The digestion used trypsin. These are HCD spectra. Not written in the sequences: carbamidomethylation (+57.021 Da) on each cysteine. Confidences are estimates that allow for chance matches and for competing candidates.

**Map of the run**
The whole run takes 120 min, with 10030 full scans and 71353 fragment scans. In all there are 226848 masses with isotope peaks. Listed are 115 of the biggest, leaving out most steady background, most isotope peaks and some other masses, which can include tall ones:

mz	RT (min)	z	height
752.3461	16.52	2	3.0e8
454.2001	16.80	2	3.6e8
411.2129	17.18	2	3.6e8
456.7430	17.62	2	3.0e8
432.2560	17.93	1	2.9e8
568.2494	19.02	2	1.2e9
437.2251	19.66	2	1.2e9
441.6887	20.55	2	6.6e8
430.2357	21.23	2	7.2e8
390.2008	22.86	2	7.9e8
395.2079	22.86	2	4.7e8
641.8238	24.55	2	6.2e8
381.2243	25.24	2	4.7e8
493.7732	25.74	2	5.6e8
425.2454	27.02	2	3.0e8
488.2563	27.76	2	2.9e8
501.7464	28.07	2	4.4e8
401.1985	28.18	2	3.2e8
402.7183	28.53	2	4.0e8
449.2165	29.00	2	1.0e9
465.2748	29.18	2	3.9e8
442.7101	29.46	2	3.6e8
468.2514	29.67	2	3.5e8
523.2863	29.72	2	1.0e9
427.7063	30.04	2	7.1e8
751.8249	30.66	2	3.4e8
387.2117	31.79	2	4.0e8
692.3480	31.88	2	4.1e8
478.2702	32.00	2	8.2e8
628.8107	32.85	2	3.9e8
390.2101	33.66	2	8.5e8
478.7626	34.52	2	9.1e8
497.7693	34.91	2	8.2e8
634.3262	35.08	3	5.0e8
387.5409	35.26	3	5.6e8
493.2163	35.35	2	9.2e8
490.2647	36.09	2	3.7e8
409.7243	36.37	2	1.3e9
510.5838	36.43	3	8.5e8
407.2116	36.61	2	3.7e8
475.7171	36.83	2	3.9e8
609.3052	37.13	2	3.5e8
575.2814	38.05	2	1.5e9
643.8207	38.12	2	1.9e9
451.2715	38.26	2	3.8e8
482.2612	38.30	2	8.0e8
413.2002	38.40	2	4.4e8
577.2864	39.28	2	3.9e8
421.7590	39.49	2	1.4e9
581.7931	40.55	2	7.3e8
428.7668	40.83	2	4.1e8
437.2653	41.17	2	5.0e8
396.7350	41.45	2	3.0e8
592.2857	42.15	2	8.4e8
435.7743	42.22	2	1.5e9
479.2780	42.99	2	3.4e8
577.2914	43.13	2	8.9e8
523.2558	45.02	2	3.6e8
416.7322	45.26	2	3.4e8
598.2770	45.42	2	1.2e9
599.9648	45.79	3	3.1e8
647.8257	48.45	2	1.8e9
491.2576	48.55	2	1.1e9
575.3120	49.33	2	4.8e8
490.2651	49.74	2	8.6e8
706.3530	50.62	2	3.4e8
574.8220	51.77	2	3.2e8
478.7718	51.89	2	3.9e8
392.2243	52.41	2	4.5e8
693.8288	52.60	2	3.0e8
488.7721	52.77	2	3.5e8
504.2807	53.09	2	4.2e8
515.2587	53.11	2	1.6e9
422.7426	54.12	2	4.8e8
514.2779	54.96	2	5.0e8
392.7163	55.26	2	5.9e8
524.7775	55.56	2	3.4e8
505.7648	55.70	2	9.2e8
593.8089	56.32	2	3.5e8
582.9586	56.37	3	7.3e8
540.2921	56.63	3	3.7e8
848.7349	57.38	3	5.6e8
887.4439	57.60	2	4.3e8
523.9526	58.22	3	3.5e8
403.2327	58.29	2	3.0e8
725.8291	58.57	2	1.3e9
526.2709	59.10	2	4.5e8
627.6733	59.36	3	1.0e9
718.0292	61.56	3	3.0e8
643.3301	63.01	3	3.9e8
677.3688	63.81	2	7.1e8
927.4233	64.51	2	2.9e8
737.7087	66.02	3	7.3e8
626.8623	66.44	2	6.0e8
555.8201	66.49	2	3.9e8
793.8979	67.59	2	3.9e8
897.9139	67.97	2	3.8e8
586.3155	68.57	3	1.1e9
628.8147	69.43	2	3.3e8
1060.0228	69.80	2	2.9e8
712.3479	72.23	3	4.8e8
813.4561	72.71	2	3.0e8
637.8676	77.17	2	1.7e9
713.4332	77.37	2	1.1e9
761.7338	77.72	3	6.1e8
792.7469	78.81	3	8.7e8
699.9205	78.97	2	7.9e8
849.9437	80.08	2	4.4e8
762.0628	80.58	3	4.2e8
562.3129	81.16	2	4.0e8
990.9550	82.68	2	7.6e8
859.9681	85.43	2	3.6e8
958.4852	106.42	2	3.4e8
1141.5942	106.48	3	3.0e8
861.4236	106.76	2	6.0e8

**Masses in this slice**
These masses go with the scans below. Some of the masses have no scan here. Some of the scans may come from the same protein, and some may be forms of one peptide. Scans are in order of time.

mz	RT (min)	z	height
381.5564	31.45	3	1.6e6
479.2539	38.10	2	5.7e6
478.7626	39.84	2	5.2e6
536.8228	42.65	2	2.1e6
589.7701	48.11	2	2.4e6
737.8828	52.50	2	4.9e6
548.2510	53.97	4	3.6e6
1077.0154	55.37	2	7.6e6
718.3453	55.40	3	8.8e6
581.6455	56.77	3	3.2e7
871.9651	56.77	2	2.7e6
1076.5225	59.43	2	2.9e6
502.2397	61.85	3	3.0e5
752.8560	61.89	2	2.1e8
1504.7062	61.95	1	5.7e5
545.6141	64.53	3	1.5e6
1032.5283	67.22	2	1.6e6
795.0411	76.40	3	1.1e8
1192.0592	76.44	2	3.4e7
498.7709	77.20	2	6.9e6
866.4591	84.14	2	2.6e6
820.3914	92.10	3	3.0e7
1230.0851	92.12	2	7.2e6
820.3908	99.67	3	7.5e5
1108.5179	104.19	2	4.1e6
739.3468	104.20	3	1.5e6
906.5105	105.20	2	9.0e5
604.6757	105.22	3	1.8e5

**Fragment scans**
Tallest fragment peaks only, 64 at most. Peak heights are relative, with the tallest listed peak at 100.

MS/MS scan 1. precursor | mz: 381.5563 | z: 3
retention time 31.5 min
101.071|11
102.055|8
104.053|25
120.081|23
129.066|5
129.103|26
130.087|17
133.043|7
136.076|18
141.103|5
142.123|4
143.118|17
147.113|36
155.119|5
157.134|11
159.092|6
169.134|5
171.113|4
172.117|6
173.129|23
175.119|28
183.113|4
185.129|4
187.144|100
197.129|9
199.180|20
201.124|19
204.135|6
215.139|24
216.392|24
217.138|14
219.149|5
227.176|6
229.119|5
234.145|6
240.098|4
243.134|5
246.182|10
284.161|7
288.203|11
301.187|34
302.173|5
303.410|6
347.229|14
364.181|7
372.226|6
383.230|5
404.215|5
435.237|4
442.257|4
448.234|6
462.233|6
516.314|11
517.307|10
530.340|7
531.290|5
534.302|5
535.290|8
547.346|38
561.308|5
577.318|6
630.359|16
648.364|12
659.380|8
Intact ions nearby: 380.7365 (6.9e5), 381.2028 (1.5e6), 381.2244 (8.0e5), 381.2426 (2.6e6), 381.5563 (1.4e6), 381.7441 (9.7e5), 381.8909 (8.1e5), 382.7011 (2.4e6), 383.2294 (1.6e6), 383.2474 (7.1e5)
Best match: LEQIENLKR
How sure: fairly confident, 90%
Also possible: none close
Identified fragments: imm(Q) (101.071), imm(E) (102.055), y1+ (175.119), a2+ (215.139), b2+ (243.134), y7-NH3++ (442.257), y4+ (530.340), y5+ (659.380)

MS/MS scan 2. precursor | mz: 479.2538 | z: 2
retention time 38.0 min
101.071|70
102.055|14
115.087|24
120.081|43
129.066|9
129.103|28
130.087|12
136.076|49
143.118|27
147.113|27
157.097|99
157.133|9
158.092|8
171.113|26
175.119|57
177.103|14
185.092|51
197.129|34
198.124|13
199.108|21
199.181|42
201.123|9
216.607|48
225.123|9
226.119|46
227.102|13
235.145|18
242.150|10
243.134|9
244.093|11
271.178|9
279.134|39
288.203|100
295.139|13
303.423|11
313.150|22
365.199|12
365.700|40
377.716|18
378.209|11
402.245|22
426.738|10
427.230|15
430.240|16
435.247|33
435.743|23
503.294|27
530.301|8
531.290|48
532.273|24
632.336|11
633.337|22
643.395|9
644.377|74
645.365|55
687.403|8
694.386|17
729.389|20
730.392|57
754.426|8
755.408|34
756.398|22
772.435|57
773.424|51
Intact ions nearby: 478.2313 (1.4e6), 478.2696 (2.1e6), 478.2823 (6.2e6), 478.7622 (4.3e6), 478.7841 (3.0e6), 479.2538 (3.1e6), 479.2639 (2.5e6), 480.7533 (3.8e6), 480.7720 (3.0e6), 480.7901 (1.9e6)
Best match: SPQLEN[Deamidated]LR
How sure: leaning, 70%
Also possible: SPQLENLR isolated at M+1 (doubtful, 15%)
A deamidated peptide is hard to tell from a heavier isotope of the unmodified one.
Identified fragments for the leading candidate: imm(Q) (101.071), imm(E) (102.055), a2+ (157.097), y1-NH3+ (158.092), y1+ (175.119), b2+ (185.092), y2-NH3+ (271.178), y2+ (288.203), b3-H2O+ (295.139), b3+ (313.150), y6-H2O++ (378.209), y7-H2O++ (426.738), y7++ (435.743), y4+ (532.273), y6-H2O+ (755.408), y6+ (773.424)

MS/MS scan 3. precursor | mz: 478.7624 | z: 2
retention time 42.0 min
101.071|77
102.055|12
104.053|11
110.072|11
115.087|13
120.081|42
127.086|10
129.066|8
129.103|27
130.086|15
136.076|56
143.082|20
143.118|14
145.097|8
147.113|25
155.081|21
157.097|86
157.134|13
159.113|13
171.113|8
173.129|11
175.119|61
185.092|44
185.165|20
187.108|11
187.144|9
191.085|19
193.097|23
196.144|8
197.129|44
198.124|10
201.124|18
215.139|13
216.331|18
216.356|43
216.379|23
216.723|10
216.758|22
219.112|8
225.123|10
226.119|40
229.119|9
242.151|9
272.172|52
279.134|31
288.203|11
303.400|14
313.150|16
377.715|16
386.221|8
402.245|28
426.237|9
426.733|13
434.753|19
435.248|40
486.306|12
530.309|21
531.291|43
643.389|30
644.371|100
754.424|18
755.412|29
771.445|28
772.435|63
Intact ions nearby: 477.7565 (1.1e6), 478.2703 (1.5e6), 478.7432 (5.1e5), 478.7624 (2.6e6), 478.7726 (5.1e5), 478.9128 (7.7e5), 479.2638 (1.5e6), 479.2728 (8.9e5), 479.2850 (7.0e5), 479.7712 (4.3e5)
Best match: SPQLENLR
How sure: confident, 99%
Also possible: none close
Identified fragments: imm(Q) (101.071), imm(E) (102.055), a2+ (157.097), y1+ (175.119), b2+ (185.092), y2+ (288.203), b3+ (313.150), y6-H2O++ (377.715), y3+ (402.245), b4+ (426.237), y7-NH3++ (426.733), y7++ (435.248), y4+ (531.291), y5+ (644.371), y6-H2O+ (754.424), y6-NH3+ (755.412), y6+ (772.435)

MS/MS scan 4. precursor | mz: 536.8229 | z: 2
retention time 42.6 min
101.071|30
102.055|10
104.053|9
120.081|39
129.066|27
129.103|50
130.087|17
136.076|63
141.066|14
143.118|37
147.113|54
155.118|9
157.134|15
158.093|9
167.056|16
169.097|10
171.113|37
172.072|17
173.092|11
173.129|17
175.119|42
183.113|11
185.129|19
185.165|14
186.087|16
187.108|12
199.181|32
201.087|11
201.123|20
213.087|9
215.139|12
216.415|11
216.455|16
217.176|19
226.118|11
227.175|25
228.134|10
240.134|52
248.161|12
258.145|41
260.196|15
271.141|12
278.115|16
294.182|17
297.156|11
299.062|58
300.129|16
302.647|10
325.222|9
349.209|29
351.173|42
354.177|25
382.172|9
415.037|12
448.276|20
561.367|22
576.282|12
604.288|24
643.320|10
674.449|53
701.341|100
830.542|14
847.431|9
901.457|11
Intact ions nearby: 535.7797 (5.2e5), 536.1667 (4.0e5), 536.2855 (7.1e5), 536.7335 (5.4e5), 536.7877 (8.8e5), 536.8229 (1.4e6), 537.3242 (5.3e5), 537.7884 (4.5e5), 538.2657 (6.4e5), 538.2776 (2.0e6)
Best match: GANGVILVTTK
How sure: fairly confident, 95%
Also possible: none close
Identified fragments: a2+ (101.071), b2+ (129.066), y1-H2O+ (129.103), y1-NH3+ (130.087), y1+ (147.113), y2+ (248.161), internal NGV (271.141), b4+ (300.129), y3+ (349.209), b5-NH3+ (382.172), y4+ (448.276), y5+ (561.367), y6+ (674.449), y8+ (830.542)

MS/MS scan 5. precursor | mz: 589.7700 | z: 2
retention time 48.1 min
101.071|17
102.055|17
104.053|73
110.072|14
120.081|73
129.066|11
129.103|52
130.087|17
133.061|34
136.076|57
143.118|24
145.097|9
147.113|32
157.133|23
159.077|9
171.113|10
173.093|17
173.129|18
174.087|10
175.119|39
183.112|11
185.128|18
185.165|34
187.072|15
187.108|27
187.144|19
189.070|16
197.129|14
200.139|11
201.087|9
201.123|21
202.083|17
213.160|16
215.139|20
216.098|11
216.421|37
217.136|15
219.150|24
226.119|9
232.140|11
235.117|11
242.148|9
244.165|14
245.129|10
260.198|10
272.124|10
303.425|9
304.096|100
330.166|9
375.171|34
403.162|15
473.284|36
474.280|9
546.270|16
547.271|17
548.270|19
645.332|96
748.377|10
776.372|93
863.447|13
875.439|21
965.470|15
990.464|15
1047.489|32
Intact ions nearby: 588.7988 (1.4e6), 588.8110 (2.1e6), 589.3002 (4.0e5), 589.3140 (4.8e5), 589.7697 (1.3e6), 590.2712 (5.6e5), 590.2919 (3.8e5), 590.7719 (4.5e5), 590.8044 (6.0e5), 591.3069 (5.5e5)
Best match: MGDVMGDLQGR
How sure: confident, 99%
Also possible: none close
Identified fragments: imm(Q) (101.071), imm(M) (104.053), y1+ (175.119), b2+ (189.070), y2+ (232.140), internal GDV (272.124), b3+ (304.096), a4+ (375.171), b4+ (403.162), y4+ (473.284), y6+ (645.332), y7+ (776.372), y8+ (875.439), y9+ (990.464), y10+ (1047.489)

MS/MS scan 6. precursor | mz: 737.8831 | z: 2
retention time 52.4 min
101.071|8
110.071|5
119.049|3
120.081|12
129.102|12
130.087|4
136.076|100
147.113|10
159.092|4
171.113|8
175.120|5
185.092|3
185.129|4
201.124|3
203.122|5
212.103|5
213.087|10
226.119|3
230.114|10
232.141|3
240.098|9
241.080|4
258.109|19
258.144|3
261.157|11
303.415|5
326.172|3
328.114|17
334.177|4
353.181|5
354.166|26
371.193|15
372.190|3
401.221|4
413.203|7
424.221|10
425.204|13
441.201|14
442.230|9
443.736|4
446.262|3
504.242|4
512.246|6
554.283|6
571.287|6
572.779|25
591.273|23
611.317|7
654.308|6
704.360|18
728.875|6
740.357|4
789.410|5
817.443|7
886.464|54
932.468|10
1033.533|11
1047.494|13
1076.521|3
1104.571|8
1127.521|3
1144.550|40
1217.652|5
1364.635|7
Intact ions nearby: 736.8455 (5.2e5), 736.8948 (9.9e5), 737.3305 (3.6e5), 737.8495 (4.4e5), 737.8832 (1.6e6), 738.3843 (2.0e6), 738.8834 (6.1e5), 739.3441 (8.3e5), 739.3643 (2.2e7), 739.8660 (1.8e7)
Best match: QELAFPGSAQAVEK
How sure: confident, 99%
Also possible: none close
Identified fragments: a1+ (101.071), imm(F) (120.081), y1-H2O+ (129.102), y1-NH3+ (130.087), y1+ (147.113), a2+ (230.114), b2-H2O+ (240.098), b2-NH3+ (241.080), b2+ (258.109), y2-H2O+ (258.144), b3-H2O+ (353.181), b3-NH3+ (354.166), b3+ (371.193), b4-H2O+ (424.221), b4-NH3+ (425.204), b4+ (442.230), y9++ (443.736), y4+ (446.262), internal PGSAQA (512.246), b5-H2O+ (571.287), p-H2O++ (728.875), y8+ (789.410), y9+ (886.464), y10+ (1033.533), y11+ (1104.571), y12+ (1217.652)

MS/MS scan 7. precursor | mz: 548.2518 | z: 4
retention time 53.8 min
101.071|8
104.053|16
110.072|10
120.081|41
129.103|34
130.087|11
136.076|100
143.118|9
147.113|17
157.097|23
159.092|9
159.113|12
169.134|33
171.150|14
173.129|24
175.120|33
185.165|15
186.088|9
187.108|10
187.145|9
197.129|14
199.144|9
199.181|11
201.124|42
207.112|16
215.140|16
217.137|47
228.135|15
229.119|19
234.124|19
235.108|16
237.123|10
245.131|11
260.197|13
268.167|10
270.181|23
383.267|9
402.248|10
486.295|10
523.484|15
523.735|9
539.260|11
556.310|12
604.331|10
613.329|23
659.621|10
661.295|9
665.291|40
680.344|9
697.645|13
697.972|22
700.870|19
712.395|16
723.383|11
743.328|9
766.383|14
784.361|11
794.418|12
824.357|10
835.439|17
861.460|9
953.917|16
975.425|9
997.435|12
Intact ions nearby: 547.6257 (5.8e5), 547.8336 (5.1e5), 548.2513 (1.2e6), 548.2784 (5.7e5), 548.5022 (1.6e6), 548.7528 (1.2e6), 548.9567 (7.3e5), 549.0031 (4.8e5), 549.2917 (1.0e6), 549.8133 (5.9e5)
Best match: VPSGTTYYVVNPDNNENLR + a calcium ion in place of two protons (+37.947 Da) (site open)
How sure: tentative, 40%
Also possible: none close
Identified fragments: imm(Y) (136.076), a2+ (169.134), y1+ (175.120), b2+ (197.129), y3+ (402.248), y18++++ (523.484), y18++++ M+1 (523.735), y11++ (661.295), y13++ (824.357), y16++ (953.917), y17++ (997.435)

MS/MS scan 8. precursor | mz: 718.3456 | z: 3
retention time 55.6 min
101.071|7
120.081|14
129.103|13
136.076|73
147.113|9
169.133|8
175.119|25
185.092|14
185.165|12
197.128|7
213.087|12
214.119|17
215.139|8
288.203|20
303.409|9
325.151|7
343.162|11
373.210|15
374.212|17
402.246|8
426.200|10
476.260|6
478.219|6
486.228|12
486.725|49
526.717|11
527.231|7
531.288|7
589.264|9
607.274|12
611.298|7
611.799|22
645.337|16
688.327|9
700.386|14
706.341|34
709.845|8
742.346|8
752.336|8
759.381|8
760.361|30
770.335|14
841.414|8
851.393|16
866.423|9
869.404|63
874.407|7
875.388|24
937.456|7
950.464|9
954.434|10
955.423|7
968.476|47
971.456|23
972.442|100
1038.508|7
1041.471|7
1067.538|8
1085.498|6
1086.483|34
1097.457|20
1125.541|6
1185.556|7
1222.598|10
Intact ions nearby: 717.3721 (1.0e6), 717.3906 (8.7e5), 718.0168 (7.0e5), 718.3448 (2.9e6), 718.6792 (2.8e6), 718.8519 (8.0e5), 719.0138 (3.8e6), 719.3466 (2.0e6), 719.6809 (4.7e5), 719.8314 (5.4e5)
Best match: VPSGTTYYVVNPDN[Deamidated]NENLR
How sure: fairly confident, 90%
Also possible: none close
Identified fragments: imm(Y) (136.076), a2+ (169.133), y1+ (175.119), internal PS (185.092), b2+ (197.128), internal PD (213.087), internal VN (214.119), y2+ (288.203), internal PSGT (343.162), y3+ (402.246), internal VNPD (426.200), y8++ (486.725), y4+ (531.288), internal PSGTTY (607.274), y5+ (645.337), b7-H2O+ (688.327), b7+ (706.341), y6-H2O+ (742.346), y6+ (760.361), a8+ (841.414), b8-H2O+ (851.393), b8+ (869.404), y7+ (875.388), b9-H2O+ (950.464), y8-H2O+ (954.434), y8-NH3+ (955.423), b9+ (968.476), y8+ (972.442), b10+ (1067.538), y9+ (1086.483), y10+ (1185.556)

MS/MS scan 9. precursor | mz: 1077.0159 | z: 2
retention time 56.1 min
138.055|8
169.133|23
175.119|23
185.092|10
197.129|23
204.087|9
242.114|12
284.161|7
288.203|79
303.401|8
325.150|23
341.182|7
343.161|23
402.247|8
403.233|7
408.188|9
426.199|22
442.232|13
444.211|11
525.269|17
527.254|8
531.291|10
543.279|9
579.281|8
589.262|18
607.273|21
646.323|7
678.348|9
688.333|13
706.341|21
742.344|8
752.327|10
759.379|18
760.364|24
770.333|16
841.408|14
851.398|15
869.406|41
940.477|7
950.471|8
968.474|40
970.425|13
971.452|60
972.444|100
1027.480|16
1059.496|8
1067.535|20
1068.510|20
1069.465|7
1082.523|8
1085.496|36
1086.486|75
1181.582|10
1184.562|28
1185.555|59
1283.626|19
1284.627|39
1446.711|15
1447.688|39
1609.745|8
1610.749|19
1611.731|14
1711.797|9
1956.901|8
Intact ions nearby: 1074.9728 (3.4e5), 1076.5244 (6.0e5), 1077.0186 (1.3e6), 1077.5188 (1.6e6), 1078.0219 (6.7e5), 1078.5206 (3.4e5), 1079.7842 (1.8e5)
Same neutral mass as scan 8, in a different charge state. A modification may sit on another residue here, which would move the fragments between the two sites. Recurring here: that scan's y1+, y2+, y3+, y4+, y6+, y8+, y9+ and y10+.
Best match: VPSGTTYYVVNPDNN[Deamidated]ENLR
How sure: leaning, 70%
Also possible: VPSGTTYYVVNPDNNEN[Deamidated]LR (doubtful, 25%)
Positional isomers that this scan does not fully resolve.
Identified fragments for the leading candidate: a2+ (169.133), y1+ (175.119), internal PS (185.092), b2+ (197.129), internal PSG (242.114), b3+ (284.161), y2+ (288.203), b4+ (341.182), internal PSGT (343.161), y3+ (402.247), internal VNPD (426.199), b5+ (442.232), internal PSGTT (444.211), b6-H2O+ (525.269), internal TYYV (527.254), y4+ (531.291), b6+ (543.279), internal PSGTTY (607.273), y5+ (646.323), a7+ (678.348), b7-H2O+ (688.333), b7+ (706.341), y6-H2O+ (742.344), y6+ (760.364), a8+ (841.408), b8-H2O+ (851.398), b8+ (869.406), a9+ (940.477), b9-H2O+ (950.471), b9+ (968.474), y8+ (972.444), y18++ (1027.480), b10+ (1067.535), p-NH3++ (1068.510), y9-NH3+ (1069.465), y9+ (1086.486), b11+ (1181.582), y10+ (1185.555), y11+ (1284.627), y12+ (1447.688), y13+ (1610.749), y14+ (1711.797), y17+ (1956.901)

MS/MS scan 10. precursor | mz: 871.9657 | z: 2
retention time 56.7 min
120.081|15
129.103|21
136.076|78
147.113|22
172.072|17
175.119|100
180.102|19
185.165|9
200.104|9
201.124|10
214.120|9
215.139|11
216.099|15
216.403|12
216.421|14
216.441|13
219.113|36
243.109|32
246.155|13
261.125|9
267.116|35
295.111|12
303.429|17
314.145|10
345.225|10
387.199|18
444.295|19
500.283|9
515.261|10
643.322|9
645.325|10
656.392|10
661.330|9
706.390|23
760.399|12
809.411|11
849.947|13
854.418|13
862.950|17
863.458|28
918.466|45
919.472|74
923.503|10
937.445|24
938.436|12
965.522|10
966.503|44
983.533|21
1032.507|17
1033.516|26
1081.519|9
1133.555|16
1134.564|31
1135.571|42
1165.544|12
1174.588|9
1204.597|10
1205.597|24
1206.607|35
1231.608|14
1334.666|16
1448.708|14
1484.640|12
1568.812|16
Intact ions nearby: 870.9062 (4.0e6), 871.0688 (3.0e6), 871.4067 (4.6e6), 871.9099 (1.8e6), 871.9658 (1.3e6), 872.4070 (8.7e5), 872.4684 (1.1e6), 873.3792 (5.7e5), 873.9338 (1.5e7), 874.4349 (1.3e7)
Best match: VGGATFQVPTEIRPDR
How sure: fairly confident, 90%
Also possible: none close
Identified fragments: imm(F) (120.081), a2+ (129.103), y1+ (175.119), b3+ (214.120), y3+ (387.199), internal TEIR (500.283), b6-H2O+ (515.261), b7-H2O+ (643.322), y5+ (656.392), b7+ (661.330), b8+ (760.399), p-H2O++ (862.950), p-NH3++ (863.458), y8-H2O+ (965.522), y8-NH3+ (966.503), y8+ (983.533), b15+ (1568.812)
Likely interfering peptide: YMNGAATNPDFDVVAR (2+, m/z 870.91): y2+ (246.155), b2+ (295.111), y3+ (345.225), y4+ (444.295), y6+ (706.390), y8+ (918.466), y9+ (1032.507), y10+ (1133.555), y11+ (1204.597)

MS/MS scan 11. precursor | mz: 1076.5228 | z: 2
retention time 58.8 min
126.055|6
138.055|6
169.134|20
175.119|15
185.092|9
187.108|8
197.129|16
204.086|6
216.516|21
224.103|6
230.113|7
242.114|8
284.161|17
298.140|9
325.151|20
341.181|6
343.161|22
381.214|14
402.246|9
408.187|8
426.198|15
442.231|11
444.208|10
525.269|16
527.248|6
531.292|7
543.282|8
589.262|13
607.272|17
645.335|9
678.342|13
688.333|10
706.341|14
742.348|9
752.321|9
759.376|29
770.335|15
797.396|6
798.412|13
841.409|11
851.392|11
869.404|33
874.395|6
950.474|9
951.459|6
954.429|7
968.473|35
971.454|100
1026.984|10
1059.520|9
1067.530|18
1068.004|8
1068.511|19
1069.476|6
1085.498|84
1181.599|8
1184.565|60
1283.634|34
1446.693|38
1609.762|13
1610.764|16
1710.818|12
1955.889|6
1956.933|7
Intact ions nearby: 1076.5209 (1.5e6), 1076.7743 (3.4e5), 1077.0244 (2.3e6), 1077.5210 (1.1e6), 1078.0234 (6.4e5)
Relative to scan 8, the neutral mass is about 0.98 Da lighter. The peaks in common include scan 8's b2+, b7+, b8+, b9+, y1+, y3+, y4+ and y5+. Moved by the same mass: that scan's y6+ to 759.376, y7+ to 874.395, y8+ to 971.454, y9+ to 1085.498, y10+ to 1184.565.
Best match: VPSGTTYYVVNPDNNENLR
How sure: confident, 99%
Also possible: none close
Identified fragments: a2+ (169.134), y1+ (175.119), internal PS (185.092), b2+ (197.129), internal PSG-H2O (224.103), internal PSG (242.114), b3+ (284.161), b4+ (341.181), internal PSGT (343.161), y3+ (402.246), internal VNPD (426.198), b5+ (442.231), internal PSGTT (444.208), b6-H2O+ (525.269), internal TYYV (527.248), y4+ (531.292), b6+ (543.282), internal PSGTTY (607.272), y5+ (645.335), a7+ (678.342), b7-H2O+ (688.333), b7+ (706.341), y6-NH3+ (742.348), y6+ (759.376), a8+ (841.409), b8-H2O+ (851.392), b8+ (869.404), y7+ (874.395), y8-NH3+ (954.429), b9+ (968.473), y8+ (971.454), y18++ (1026.984), p-NH3++ (1068.004), y9+ (1085.498), y10+ (1184.565), y11+ (1283.634), y12+ (1446.693), y13+ (1609.762), y13+ M+1 (1610.764), y14+ (1710.818)

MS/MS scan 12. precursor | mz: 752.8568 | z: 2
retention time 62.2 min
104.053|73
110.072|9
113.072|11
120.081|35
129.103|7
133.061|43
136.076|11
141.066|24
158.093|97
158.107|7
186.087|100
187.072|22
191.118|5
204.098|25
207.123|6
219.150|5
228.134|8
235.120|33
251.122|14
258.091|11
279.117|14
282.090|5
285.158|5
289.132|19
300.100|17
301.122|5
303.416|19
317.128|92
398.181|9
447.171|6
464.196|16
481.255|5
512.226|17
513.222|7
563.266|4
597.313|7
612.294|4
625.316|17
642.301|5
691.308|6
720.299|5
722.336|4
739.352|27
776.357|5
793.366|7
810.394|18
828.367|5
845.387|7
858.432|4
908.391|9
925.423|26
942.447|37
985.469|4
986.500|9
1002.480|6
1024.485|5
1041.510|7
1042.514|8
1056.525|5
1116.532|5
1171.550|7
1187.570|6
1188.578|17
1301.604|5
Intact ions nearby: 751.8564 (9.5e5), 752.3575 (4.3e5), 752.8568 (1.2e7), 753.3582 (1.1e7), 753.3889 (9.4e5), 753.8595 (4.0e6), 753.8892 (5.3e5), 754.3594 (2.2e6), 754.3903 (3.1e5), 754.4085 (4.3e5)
Best match: NAMFVPHYNLNAN
How sure: confident, 99%
Also possible: none close
Identified fragments: imm(M) (104.053), imm(H) (110.072), imm(F) (120.081), y1+ (133.061), imm(Y) (136.076), a2+ (158.093), b2+ (186.087), y2-NH3+ (187.072), y2+ (204.098), internal PH-CO (207.123), internal NL (228.134), internal PH (235.120), internal MF-CO (251.122), internal MF (279.117), a3+ (289.132), b3-NH3+ (300.100), b3+ (317.128), internal PHY (398.181), b4-NH3+ (447.171), b4+ (464.196), internal FVPH (481.255), internal PHYN (512.226), b5+ (563.266), b6-H2O+ (642.301), y6-NH3+ (691.308), internal PHYNLN (739.352), y7-NH3+ (828.367), y7+ (845.387), y8-NH3+ (925.423), y8+ (942.447), y9-NH3+ (1024.485), y9+ (1041.510), y9+ M+1 (1042.514), y10-NH3+ (1171.550), b10+ (1187.570), y10+ (1188.578), b11+ (1301.604)

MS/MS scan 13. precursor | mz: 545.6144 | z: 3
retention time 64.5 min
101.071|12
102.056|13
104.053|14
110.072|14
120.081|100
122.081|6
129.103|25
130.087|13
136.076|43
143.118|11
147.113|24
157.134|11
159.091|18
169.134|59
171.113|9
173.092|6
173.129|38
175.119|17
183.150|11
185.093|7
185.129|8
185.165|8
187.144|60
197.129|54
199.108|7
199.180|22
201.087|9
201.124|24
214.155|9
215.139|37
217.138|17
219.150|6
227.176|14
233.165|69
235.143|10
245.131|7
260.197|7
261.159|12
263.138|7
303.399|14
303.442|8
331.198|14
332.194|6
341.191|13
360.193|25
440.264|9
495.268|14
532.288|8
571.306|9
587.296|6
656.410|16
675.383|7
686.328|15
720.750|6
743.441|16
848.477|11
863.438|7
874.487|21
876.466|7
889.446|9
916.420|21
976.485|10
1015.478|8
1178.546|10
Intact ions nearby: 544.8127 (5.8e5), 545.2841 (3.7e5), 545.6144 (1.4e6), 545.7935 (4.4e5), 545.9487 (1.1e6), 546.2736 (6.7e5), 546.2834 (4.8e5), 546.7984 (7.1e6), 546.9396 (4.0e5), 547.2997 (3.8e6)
Best match: FIPVYVTEN[Deamidated]MVGHK
How sure: confident, 98%
Also possible: none close
Identified fragments: imm(E) (102.056), imm(M) (104.053), imm(H) (110.072), imm(F) (120.081), y1-H2O+ (129.103), y1-NH3+ (130.087), imm(Y) (136.076), y1+ (147.113), a2+ (233.165), b2+ (261.159), y3+ (341.191), internal PVY (360.193), y4+ (440.264), y5+ (571.306), y6+ (686.328), y8+ (916.420), y9+ (1015.478), y10+ (1178.546)

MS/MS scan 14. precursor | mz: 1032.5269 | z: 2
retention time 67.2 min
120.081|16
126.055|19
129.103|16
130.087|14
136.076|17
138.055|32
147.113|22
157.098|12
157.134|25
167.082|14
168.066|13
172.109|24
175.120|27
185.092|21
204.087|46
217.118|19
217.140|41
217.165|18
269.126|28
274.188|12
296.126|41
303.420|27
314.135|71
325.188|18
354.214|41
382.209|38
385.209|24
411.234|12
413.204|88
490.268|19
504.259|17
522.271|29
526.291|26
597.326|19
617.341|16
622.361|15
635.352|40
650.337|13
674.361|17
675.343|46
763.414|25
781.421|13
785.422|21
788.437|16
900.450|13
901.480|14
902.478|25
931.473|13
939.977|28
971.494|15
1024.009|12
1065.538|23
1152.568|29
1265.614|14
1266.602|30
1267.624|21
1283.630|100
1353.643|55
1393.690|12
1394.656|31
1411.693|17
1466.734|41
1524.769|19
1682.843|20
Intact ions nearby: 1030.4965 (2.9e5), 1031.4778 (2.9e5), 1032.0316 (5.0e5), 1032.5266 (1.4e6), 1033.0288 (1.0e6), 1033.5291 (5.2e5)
Best match: GGPGLGTIQPSQADYFQTVK
How sure: confident, 99%
Also possible: none close
Identified fragments: imm(F) (120.081), y1-H2O+ (129.103), y1-NH3+ (130.087), imm(Y) (136.076), y1+ (147.113), b4+ (269.126), internal GPGL (325.188), a5+ (354.214), b5+ (382.209), b7-H2O+ (522.271), y5+ (622.361), b8-H2O+ (635.352), b9-H2O+ (763.414), b9+ (781.421), y6+ (785.422), y7+ (900.450), y8+ (971.494), p-NH3++ (1024.009), y11-H2O+ (1265.614), y11-NH3+ (1266.602), y11+ (1283.630), y12-H2O+ (1393.690), y12-NH3+ (1394.656), y12+ (1411.693), y13+ (1524.769), y15+ (1682.843)

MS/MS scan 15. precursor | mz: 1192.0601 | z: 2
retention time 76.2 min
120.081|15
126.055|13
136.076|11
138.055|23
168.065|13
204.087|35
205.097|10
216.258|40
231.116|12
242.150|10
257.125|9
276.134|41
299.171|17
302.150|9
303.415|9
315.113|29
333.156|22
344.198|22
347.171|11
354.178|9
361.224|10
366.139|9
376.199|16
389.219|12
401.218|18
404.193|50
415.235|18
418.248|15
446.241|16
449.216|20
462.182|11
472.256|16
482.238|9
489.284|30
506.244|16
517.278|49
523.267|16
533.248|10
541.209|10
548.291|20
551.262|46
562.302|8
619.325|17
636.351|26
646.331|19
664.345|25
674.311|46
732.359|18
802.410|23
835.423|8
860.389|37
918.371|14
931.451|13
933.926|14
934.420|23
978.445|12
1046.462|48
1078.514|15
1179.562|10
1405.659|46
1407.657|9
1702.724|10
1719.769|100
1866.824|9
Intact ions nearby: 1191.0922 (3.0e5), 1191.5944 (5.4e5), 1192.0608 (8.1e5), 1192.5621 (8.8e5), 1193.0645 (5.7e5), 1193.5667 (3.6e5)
Best match: GAIGFAFPGCPETFEKPQQQSS
How sure: confident, 99%
Also possible: none close
Identified fragments: imm(F) (120.081), b3+ (242.150), internal GFA (276.134), b4+ (299.171), internal FPG (302.150), internal PGC (315.113), internal PQQ (354.178), internal AIGF (389.219), a5+ (418.248), b5+ (446.241), internal FPGC (462.182), internal PQQQ (482.238), a6+ (489.284), b6+ (517.278), internal PGCPE (541.209), a7+ (636.351), b7-H2O+ (646.331), b7+ (664.345), y6+ (674.311), internal PETFEK (732.359), y7+ (802.410), y15++ (860.389), y8+ (931.451), y16++ (933.926), y16++ M+1 (934.420), b10+ (978.445), y9+ (1078.514), y10+ (1179.562), y12+ (1405.659), y15-NH3+ (1702.724), y15+ (1719.769), y16+ (1866.824)

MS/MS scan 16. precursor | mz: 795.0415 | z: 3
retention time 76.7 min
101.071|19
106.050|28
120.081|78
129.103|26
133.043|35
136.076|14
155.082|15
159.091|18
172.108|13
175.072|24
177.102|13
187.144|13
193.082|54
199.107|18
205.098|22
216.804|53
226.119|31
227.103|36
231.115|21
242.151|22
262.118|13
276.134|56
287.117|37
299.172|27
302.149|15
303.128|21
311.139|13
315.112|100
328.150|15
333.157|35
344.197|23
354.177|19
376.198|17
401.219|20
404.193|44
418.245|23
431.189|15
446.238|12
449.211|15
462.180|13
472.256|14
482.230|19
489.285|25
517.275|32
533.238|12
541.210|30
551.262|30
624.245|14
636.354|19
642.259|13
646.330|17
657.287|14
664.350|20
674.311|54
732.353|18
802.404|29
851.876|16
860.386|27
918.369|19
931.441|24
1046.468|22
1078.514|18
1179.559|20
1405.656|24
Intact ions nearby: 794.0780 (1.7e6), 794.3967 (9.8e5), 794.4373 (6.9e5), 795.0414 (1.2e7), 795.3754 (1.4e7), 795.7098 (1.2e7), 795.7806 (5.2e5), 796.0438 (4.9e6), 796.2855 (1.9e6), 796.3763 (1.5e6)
Same neutral mass as scan 15, in a different charge state and at about the same time. The peaks in common include scan 15's b7+, y6+, y7+, y8+, y9+, y10+, y12+ and y15++.
Best match: GAIGFAFPGCPETFEKPQQQSS
How sure: confident, 99%
Also possible: none close
Identified fragments: a2+ (101.071), y1+ (106.050), imm(F) (120.081), imm(C(cam)) (133.043), y2-H2O+ (175.072), y2+ (193.082), b3+ (242.151), internal GFA (276.134), b4+ (299.172), internal FPG (302.149), y3-H2O+ (303.128), internal PGC (315.112), internal PET (328.150), internal PQQ (354.177), a5+ (418.245), y4-H2O+ (431.189), b5+ (446.238), internal FPGC (462.180), a6+ (489.285), b6+ (517.275), internal PGCPE (541.210), a7+ (636.354), b7-H2O+ (646.330), y6-NH3+ (657.287), b7+ (664.350), y6+ (674.311), internal PETFEK (732.353), y7+ (802.404), y15-NH3++ (851.876), y15++ (860.386), y8+ (931.441), y9+ (1078.514), y10+ (1179.559), y12+ (1405.656)

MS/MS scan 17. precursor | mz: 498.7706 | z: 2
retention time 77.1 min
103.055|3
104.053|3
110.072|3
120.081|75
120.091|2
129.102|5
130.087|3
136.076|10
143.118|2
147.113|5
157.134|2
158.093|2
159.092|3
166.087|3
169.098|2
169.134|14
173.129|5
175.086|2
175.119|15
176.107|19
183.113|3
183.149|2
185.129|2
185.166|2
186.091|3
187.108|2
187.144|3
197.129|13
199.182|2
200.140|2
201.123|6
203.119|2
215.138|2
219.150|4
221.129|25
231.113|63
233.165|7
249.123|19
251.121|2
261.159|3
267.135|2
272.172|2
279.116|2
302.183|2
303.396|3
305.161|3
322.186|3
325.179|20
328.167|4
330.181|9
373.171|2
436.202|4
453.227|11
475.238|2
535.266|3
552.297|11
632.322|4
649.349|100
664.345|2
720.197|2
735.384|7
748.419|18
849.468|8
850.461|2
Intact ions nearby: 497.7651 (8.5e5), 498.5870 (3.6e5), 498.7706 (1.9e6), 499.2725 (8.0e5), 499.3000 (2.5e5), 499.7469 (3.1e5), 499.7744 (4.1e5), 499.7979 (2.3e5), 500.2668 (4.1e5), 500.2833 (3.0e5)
Best match: FTVPVMFR
How sure: confident, 99%
Also possible: none close
Identified fragments: imm(M) (104.053), imm(F) (120.081), y1-NH3+ (158.093), internal VP-CO (169.134), internal TV-CO (173.129), y1+ (175.119), internal TV-H2O (183.113), internal VP (197.129), internal TV (201.123), a2+ (221.129), b2-H2O+ (231.113), b2+ (249.123), internal MF-CO (251.121), internal MF (279.116), y2-NH3+ (305.161), y2+ (322.186), y5++ (325.179), internal PVM (328.167), b3-H2O+ (330.181), y3-NH3+ (436.202), y3+ (453.227), internal PVMF (475.238), y4-NH3+ (535.266), y4+ (552.297), y5-NH3+ (632.322), y5+ (649.349), y6+ (748.419), y7+ (849.468)

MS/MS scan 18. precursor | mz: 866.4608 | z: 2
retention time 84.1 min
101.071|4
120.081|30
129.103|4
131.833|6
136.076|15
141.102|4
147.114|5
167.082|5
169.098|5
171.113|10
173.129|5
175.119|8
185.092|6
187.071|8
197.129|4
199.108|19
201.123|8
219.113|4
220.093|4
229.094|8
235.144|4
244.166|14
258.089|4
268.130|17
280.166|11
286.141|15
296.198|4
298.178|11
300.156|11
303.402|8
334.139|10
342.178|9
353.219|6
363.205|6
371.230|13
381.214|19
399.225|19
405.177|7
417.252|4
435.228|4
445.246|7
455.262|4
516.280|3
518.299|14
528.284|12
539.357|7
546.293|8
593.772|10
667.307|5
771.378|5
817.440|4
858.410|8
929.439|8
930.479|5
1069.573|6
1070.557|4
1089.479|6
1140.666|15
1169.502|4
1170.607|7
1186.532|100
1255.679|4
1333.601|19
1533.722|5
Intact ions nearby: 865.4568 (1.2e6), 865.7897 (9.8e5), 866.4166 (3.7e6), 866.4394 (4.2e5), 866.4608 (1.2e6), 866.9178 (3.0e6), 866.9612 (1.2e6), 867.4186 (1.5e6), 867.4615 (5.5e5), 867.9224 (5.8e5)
Best match: EGIYVTGFYYPVVPK
How sure: tentative, 55%
Also possible: EGIVYTGFYYPVVPK (doubtful, 10%)
The order of two neighbouring residues is in doubt.
Identified fragments for the leading candidate: imm(F) (120.081), y1-H2O+ (129.103), imm(Y) (136.076), y1+ (147.114), b2+ (187.071), y2+ (244.166), b3+ (300.156), y5+ (539.357), y9+ (1069.573), y10+ (1170.607)

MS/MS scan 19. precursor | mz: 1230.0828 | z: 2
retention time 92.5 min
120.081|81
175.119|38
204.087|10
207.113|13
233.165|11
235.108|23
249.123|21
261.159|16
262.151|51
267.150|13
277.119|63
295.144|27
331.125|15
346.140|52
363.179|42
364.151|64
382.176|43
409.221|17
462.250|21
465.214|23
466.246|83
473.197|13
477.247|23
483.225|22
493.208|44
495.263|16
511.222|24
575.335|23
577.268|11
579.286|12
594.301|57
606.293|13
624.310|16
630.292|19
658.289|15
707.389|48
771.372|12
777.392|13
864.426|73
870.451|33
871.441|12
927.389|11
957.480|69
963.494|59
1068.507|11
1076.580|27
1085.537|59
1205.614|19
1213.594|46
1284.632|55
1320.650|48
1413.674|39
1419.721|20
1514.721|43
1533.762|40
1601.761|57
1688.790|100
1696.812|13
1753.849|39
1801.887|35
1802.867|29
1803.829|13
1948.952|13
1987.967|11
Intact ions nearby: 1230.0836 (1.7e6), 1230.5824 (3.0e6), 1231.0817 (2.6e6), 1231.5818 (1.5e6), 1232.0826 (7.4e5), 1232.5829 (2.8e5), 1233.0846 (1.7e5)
Best match: FESFFLSSTEAQQSYLQGFSR
How sure: confident, 99%
Also possible: none close
Identified fragments: imm(F) (120.081), y1+ (175.119), internal SF-CO (207.113), internal FL-CO (233.165), internal SF (235.108), a2+ (249.123), internal FL (261.159), y2+ (262.151), internal FF-CO (267.150), b2+ (277.119), internal FF (295.144), b3-H2O+ (346.140), b3+ (364.151), internal SFF (382.176), y3+ (409.221), y4+ (466.246), a4+ (483.225), b4-H2O+ (493.208), internal SFFL (495.263), b4+ (511.222), y5-NH3+ (577.268), y5+ (594.301), a5+ (630.292), b5+ (658.289), y6+ (707.389), b6+ (771.372), y7+ (870.451), y8+ (957.480), y9-NH3+ (1068.507), y9+ (1085.537), y10+ (1213.594), y11+ (1284.632), y12+ (1413.674), y13+ (1514.721), y14+ (1601.761), y15+ (1688.790), y16+ (1801.887), y17+ (1948.952)

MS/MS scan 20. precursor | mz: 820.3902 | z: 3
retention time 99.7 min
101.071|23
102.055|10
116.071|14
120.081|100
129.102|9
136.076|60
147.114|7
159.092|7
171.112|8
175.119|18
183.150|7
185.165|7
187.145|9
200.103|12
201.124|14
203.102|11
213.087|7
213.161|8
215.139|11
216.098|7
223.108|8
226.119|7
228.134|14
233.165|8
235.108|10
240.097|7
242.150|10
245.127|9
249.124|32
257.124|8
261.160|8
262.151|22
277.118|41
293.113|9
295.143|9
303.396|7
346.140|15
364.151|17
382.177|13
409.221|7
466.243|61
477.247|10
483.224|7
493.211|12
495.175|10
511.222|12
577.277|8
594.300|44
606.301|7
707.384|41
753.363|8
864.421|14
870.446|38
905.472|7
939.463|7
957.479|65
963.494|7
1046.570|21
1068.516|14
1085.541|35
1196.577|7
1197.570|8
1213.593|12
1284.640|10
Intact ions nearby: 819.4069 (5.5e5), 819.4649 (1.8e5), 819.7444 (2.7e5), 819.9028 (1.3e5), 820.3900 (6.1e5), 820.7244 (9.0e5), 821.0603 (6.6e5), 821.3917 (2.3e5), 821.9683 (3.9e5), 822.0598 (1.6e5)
Same neutral mass as scan 19, in a different charge state, but 7 min later. Shared peaks include that scan's y4+, y5+, y6+, y7+, y8+, y9+, y10+ and y11+.
Best match: FESFFLSSTEAQQSYLQGFSR
How sure: confident, 99%
Also possible: none close
Identified fragments: imm(Q) (101.071), imm(E) (102.055), imm(F) (120.081), imm(Y) (136.076), y1+ (175.119), internal AQ (200.103), internal LS (201.124), internal QS (216.098), internal FL-CO (233.165), internal SF (235.108), internal LQ (242.150), y2-NH3+ (245.127), a2+ (249.124), internal QQ (257.124), internal FL (261.160), y2+ (262.151), b2+ (277.118), internal FF (295.143), b3-H2O+ (346.140), b3+ (364.151), internal SFF (382.177), y3+ (409.221), y4+ (466.243), a4+ (483.224), b4-H2O+ (493.211), b4+ (511.222), y5-NH3+ (577.277), y5+ (594.300), y6+ (707.384), b6-H2O+ (753.363), y7+ (870.446), y8-H2O+ (939.463), y8+ (957.479), y9-NH3+ (1068.516), y9+ (1085.541), y10-NH3+ (1196.577), y10+ (1213.593), y11+ (1284.640)

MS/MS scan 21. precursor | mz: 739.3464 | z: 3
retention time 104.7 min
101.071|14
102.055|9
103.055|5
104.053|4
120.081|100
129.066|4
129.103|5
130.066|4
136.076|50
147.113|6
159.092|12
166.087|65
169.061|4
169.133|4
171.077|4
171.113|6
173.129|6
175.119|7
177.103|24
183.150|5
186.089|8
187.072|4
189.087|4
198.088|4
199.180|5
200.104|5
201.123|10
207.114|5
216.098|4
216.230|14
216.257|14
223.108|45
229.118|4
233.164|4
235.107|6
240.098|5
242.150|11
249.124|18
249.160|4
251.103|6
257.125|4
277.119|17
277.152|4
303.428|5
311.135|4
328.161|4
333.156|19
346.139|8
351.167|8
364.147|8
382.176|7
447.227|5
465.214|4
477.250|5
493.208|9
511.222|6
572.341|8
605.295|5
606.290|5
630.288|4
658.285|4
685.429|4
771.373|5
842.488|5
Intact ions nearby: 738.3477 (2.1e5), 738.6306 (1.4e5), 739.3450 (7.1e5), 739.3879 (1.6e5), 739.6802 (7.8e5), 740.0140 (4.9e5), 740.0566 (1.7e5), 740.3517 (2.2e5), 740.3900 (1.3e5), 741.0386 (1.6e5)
Compared with scan 20, the neutral mass is about 243.13 Da lighter. The peaks in common include scan 20's b2+, b3+ and b4+. Shifted by that mass: that scan's y3+ to 166.087 (y1+ here), y4+ to 223.108 (y2+ here), y5+ to 351.167 (y3+ here).
Best match: FESFFLSSTEAQQSYLQGF
How sure: fairly confident, 90%
Also possible: none close
Identified fragments: imm(Q) (101.071), imm(E) (102.055), imm(F) (120.081), imm(Y) (136.076), y1+ (166.087), internal ST-H2O (171.077), internal LS-CO (173.129), internal QG (186.089), internal ST (189.087), internal QS-H2O (198.088), internal AQ (200.104), internal LS (201.123), internal SF-CO (207.114), internal QS (216.098), y2+ (223.108), internal SF (235.107), internal LQ (242.150), a2+ (249.124), internal SY (251.103), internal QQ (257.125), b2+ (277.119), internal AQQ (328.161), y3-H2O+ (333.156), b3-H2O+ (346.139), y3+ (351.167), b3+ (364.147), internal SFF (382.176), y4-NH3+ (447.227), b4-H2O+ (493.208), b4+ (511.222), b5+ (658.285), b6+ (771.373)

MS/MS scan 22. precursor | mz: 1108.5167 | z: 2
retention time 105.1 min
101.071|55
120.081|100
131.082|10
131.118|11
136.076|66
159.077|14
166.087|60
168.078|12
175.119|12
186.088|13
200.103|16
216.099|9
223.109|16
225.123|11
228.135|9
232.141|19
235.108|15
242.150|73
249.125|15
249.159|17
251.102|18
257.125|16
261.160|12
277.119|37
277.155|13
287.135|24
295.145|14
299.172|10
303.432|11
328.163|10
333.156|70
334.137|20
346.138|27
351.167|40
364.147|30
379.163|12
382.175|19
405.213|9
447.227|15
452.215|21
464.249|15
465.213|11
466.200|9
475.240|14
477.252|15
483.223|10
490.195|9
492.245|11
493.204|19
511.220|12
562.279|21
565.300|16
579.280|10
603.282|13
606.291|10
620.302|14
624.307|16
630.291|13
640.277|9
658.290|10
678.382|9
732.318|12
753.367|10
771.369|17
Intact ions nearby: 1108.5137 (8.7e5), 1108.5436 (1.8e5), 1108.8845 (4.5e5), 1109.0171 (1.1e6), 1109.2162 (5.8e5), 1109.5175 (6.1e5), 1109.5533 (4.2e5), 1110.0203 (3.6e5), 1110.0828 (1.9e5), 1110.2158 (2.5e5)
The same neutral mass as scan 21, at another charge and at about the same time. Recurring here: scan 21's b2+, b3+, b4+, b5+, b6+, y1+, y2+ and y3+.
Best match: FESFFLSSTEAQQSYLQGF
How sure: confident, 99%
Also possible: none close
Identified fragments: imm(Q) (101.071), imm(F) (120.081), imm(Y) (136.076), y1+ (166.087), internal QG (186.088), internal AQ (200.103), internal QS (216.099), y2+ (223.109), internal SF (235.108), internal LQ (242.150), a2+ (249.125), internal YL-CO (249.159), internal SY (251.102), internal QQ (257.125), internal FL (261.160), b2+ (277.119), internal YL (277.155), internal FF (295.145), internal LQG (299.172), internal AQQ (328.163), y3-H2O+ (333.156), y3-NH3+ (334.137), b3-H2O+ (346.138), y3+ (351.167), b3+ (364.147), internal QSY (379.163), internal SFF (382.175), internal YLQ (405.213), y4-NH3+ (447.227), y4+ (464.249), a4+ (483.223), internal QSYL (492.245), b4-H2O+ (493.204), b4+ (511.220), a5+ (630.291), b5-H2O+ (640.277), b5+ (658.290), b6-H2O+ (753.367), b6+ (771.369)

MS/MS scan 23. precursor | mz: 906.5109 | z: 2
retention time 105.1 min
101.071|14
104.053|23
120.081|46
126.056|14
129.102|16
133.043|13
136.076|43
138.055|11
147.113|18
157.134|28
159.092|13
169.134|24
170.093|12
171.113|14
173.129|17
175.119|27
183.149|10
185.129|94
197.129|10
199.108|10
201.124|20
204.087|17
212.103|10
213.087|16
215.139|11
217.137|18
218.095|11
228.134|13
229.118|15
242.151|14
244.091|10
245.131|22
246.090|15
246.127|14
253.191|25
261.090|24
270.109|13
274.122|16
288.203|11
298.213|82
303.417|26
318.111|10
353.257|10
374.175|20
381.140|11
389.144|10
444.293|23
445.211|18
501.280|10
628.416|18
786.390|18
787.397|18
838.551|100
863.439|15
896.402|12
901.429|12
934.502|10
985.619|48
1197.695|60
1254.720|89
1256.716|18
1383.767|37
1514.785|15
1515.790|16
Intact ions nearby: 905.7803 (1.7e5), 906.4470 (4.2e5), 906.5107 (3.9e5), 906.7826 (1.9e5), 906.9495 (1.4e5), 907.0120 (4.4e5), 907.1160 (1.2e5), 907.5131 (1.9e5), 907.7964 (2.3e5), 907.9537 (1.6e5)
Best match: LALMEGPDFPIALGVIR
How sure: confident, 99%
Also possible: none close
Identified fragments: imm(M) (104.053), imm(F) (120.081), a2+ (157.134), internal LG (171.113), y1+ (175.119), b2+ (185.129), internal PD (213.087), internal LM-CO (217.137), internal ALG (242.151), internal LM (245.131), internal ME (261.090), internal GPD (270.109), y2+ (288.203), b3+ (298.213), internal MEG (318.111), internal LME (374.175), y4+ (444.293), internal ALME (445.211), y6+ (628.416), y8+ (838.551), y9+ (985.619), y11+ (1197.695), y12+ (1254.720), y13+ (1383.767)

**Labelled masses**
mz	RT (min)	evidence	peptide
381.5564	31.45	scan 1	LEQIENLKR
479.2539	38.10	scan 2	SPQLEN[Deamidated]LR (uncertain)
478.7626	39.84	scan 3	SPQLENLR
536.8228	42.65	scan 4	GANGVILVTTK
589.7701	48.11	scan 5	MGDVMGDLQGR
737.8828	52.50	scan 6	QELAFPGSAQAVEK
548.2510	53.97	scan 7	VPSGTTYYVVNPDNNENLR and a calcium ion in place of two protons (+37.947 Da), position not fixed by the fragments (only a guess)
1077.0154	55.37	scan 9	VPSGTTYYVVNPDNN[Deamidated]ENLR (site uncertain)
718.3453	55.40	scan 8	VPSGTTYYVVNPDN[Deamidated]NENLR
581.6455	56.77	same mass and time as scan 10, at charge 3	VGGATFQVPTEIRPDR
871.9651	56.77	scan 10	VGGATFQVPTEIRPDR
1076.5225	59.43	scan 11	VPSGTTYYVVNPDNNENLR
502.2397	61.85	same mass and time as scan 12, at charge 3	NAMFVPHYNLNAN
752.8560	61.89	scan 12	NAMFVPHYNLNAN
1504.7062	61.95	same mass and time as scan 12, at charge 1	NAMFVPHYNLNAN
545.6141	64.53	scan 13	FIPVYVTEN[Deamidated]MVGHK
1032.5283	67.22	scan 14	GGPGLGTIQPSQADYFQTVK
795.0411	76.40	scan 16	GAIGFAFPGCPETFEKPQQQSS
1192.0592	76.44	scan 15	GAIGFAFPGCPETFEKPQQQSS
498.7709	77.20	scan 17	FTVPVMFR
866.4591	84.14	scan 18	EGIYVTGFYYPVVPK (uncertain)
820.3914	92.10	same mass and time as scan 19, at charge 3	FESFFLSSTEAQQSYLQGFSR
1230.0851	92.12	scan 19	FESFFLSSTEAQQSYLQGFSR
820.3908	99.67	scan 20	FESFFLSSTEAQQSYLQGFSR
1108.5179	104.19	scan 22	FESFFLSSTEAQQSYLQGF
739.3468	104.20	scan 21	FESFFLSSTEAQQSYLQGF
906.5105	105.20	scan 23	LALMEGPDFPIALGVIR
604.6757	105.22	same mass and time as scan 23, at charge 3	LALMEGPDFPIALGVIR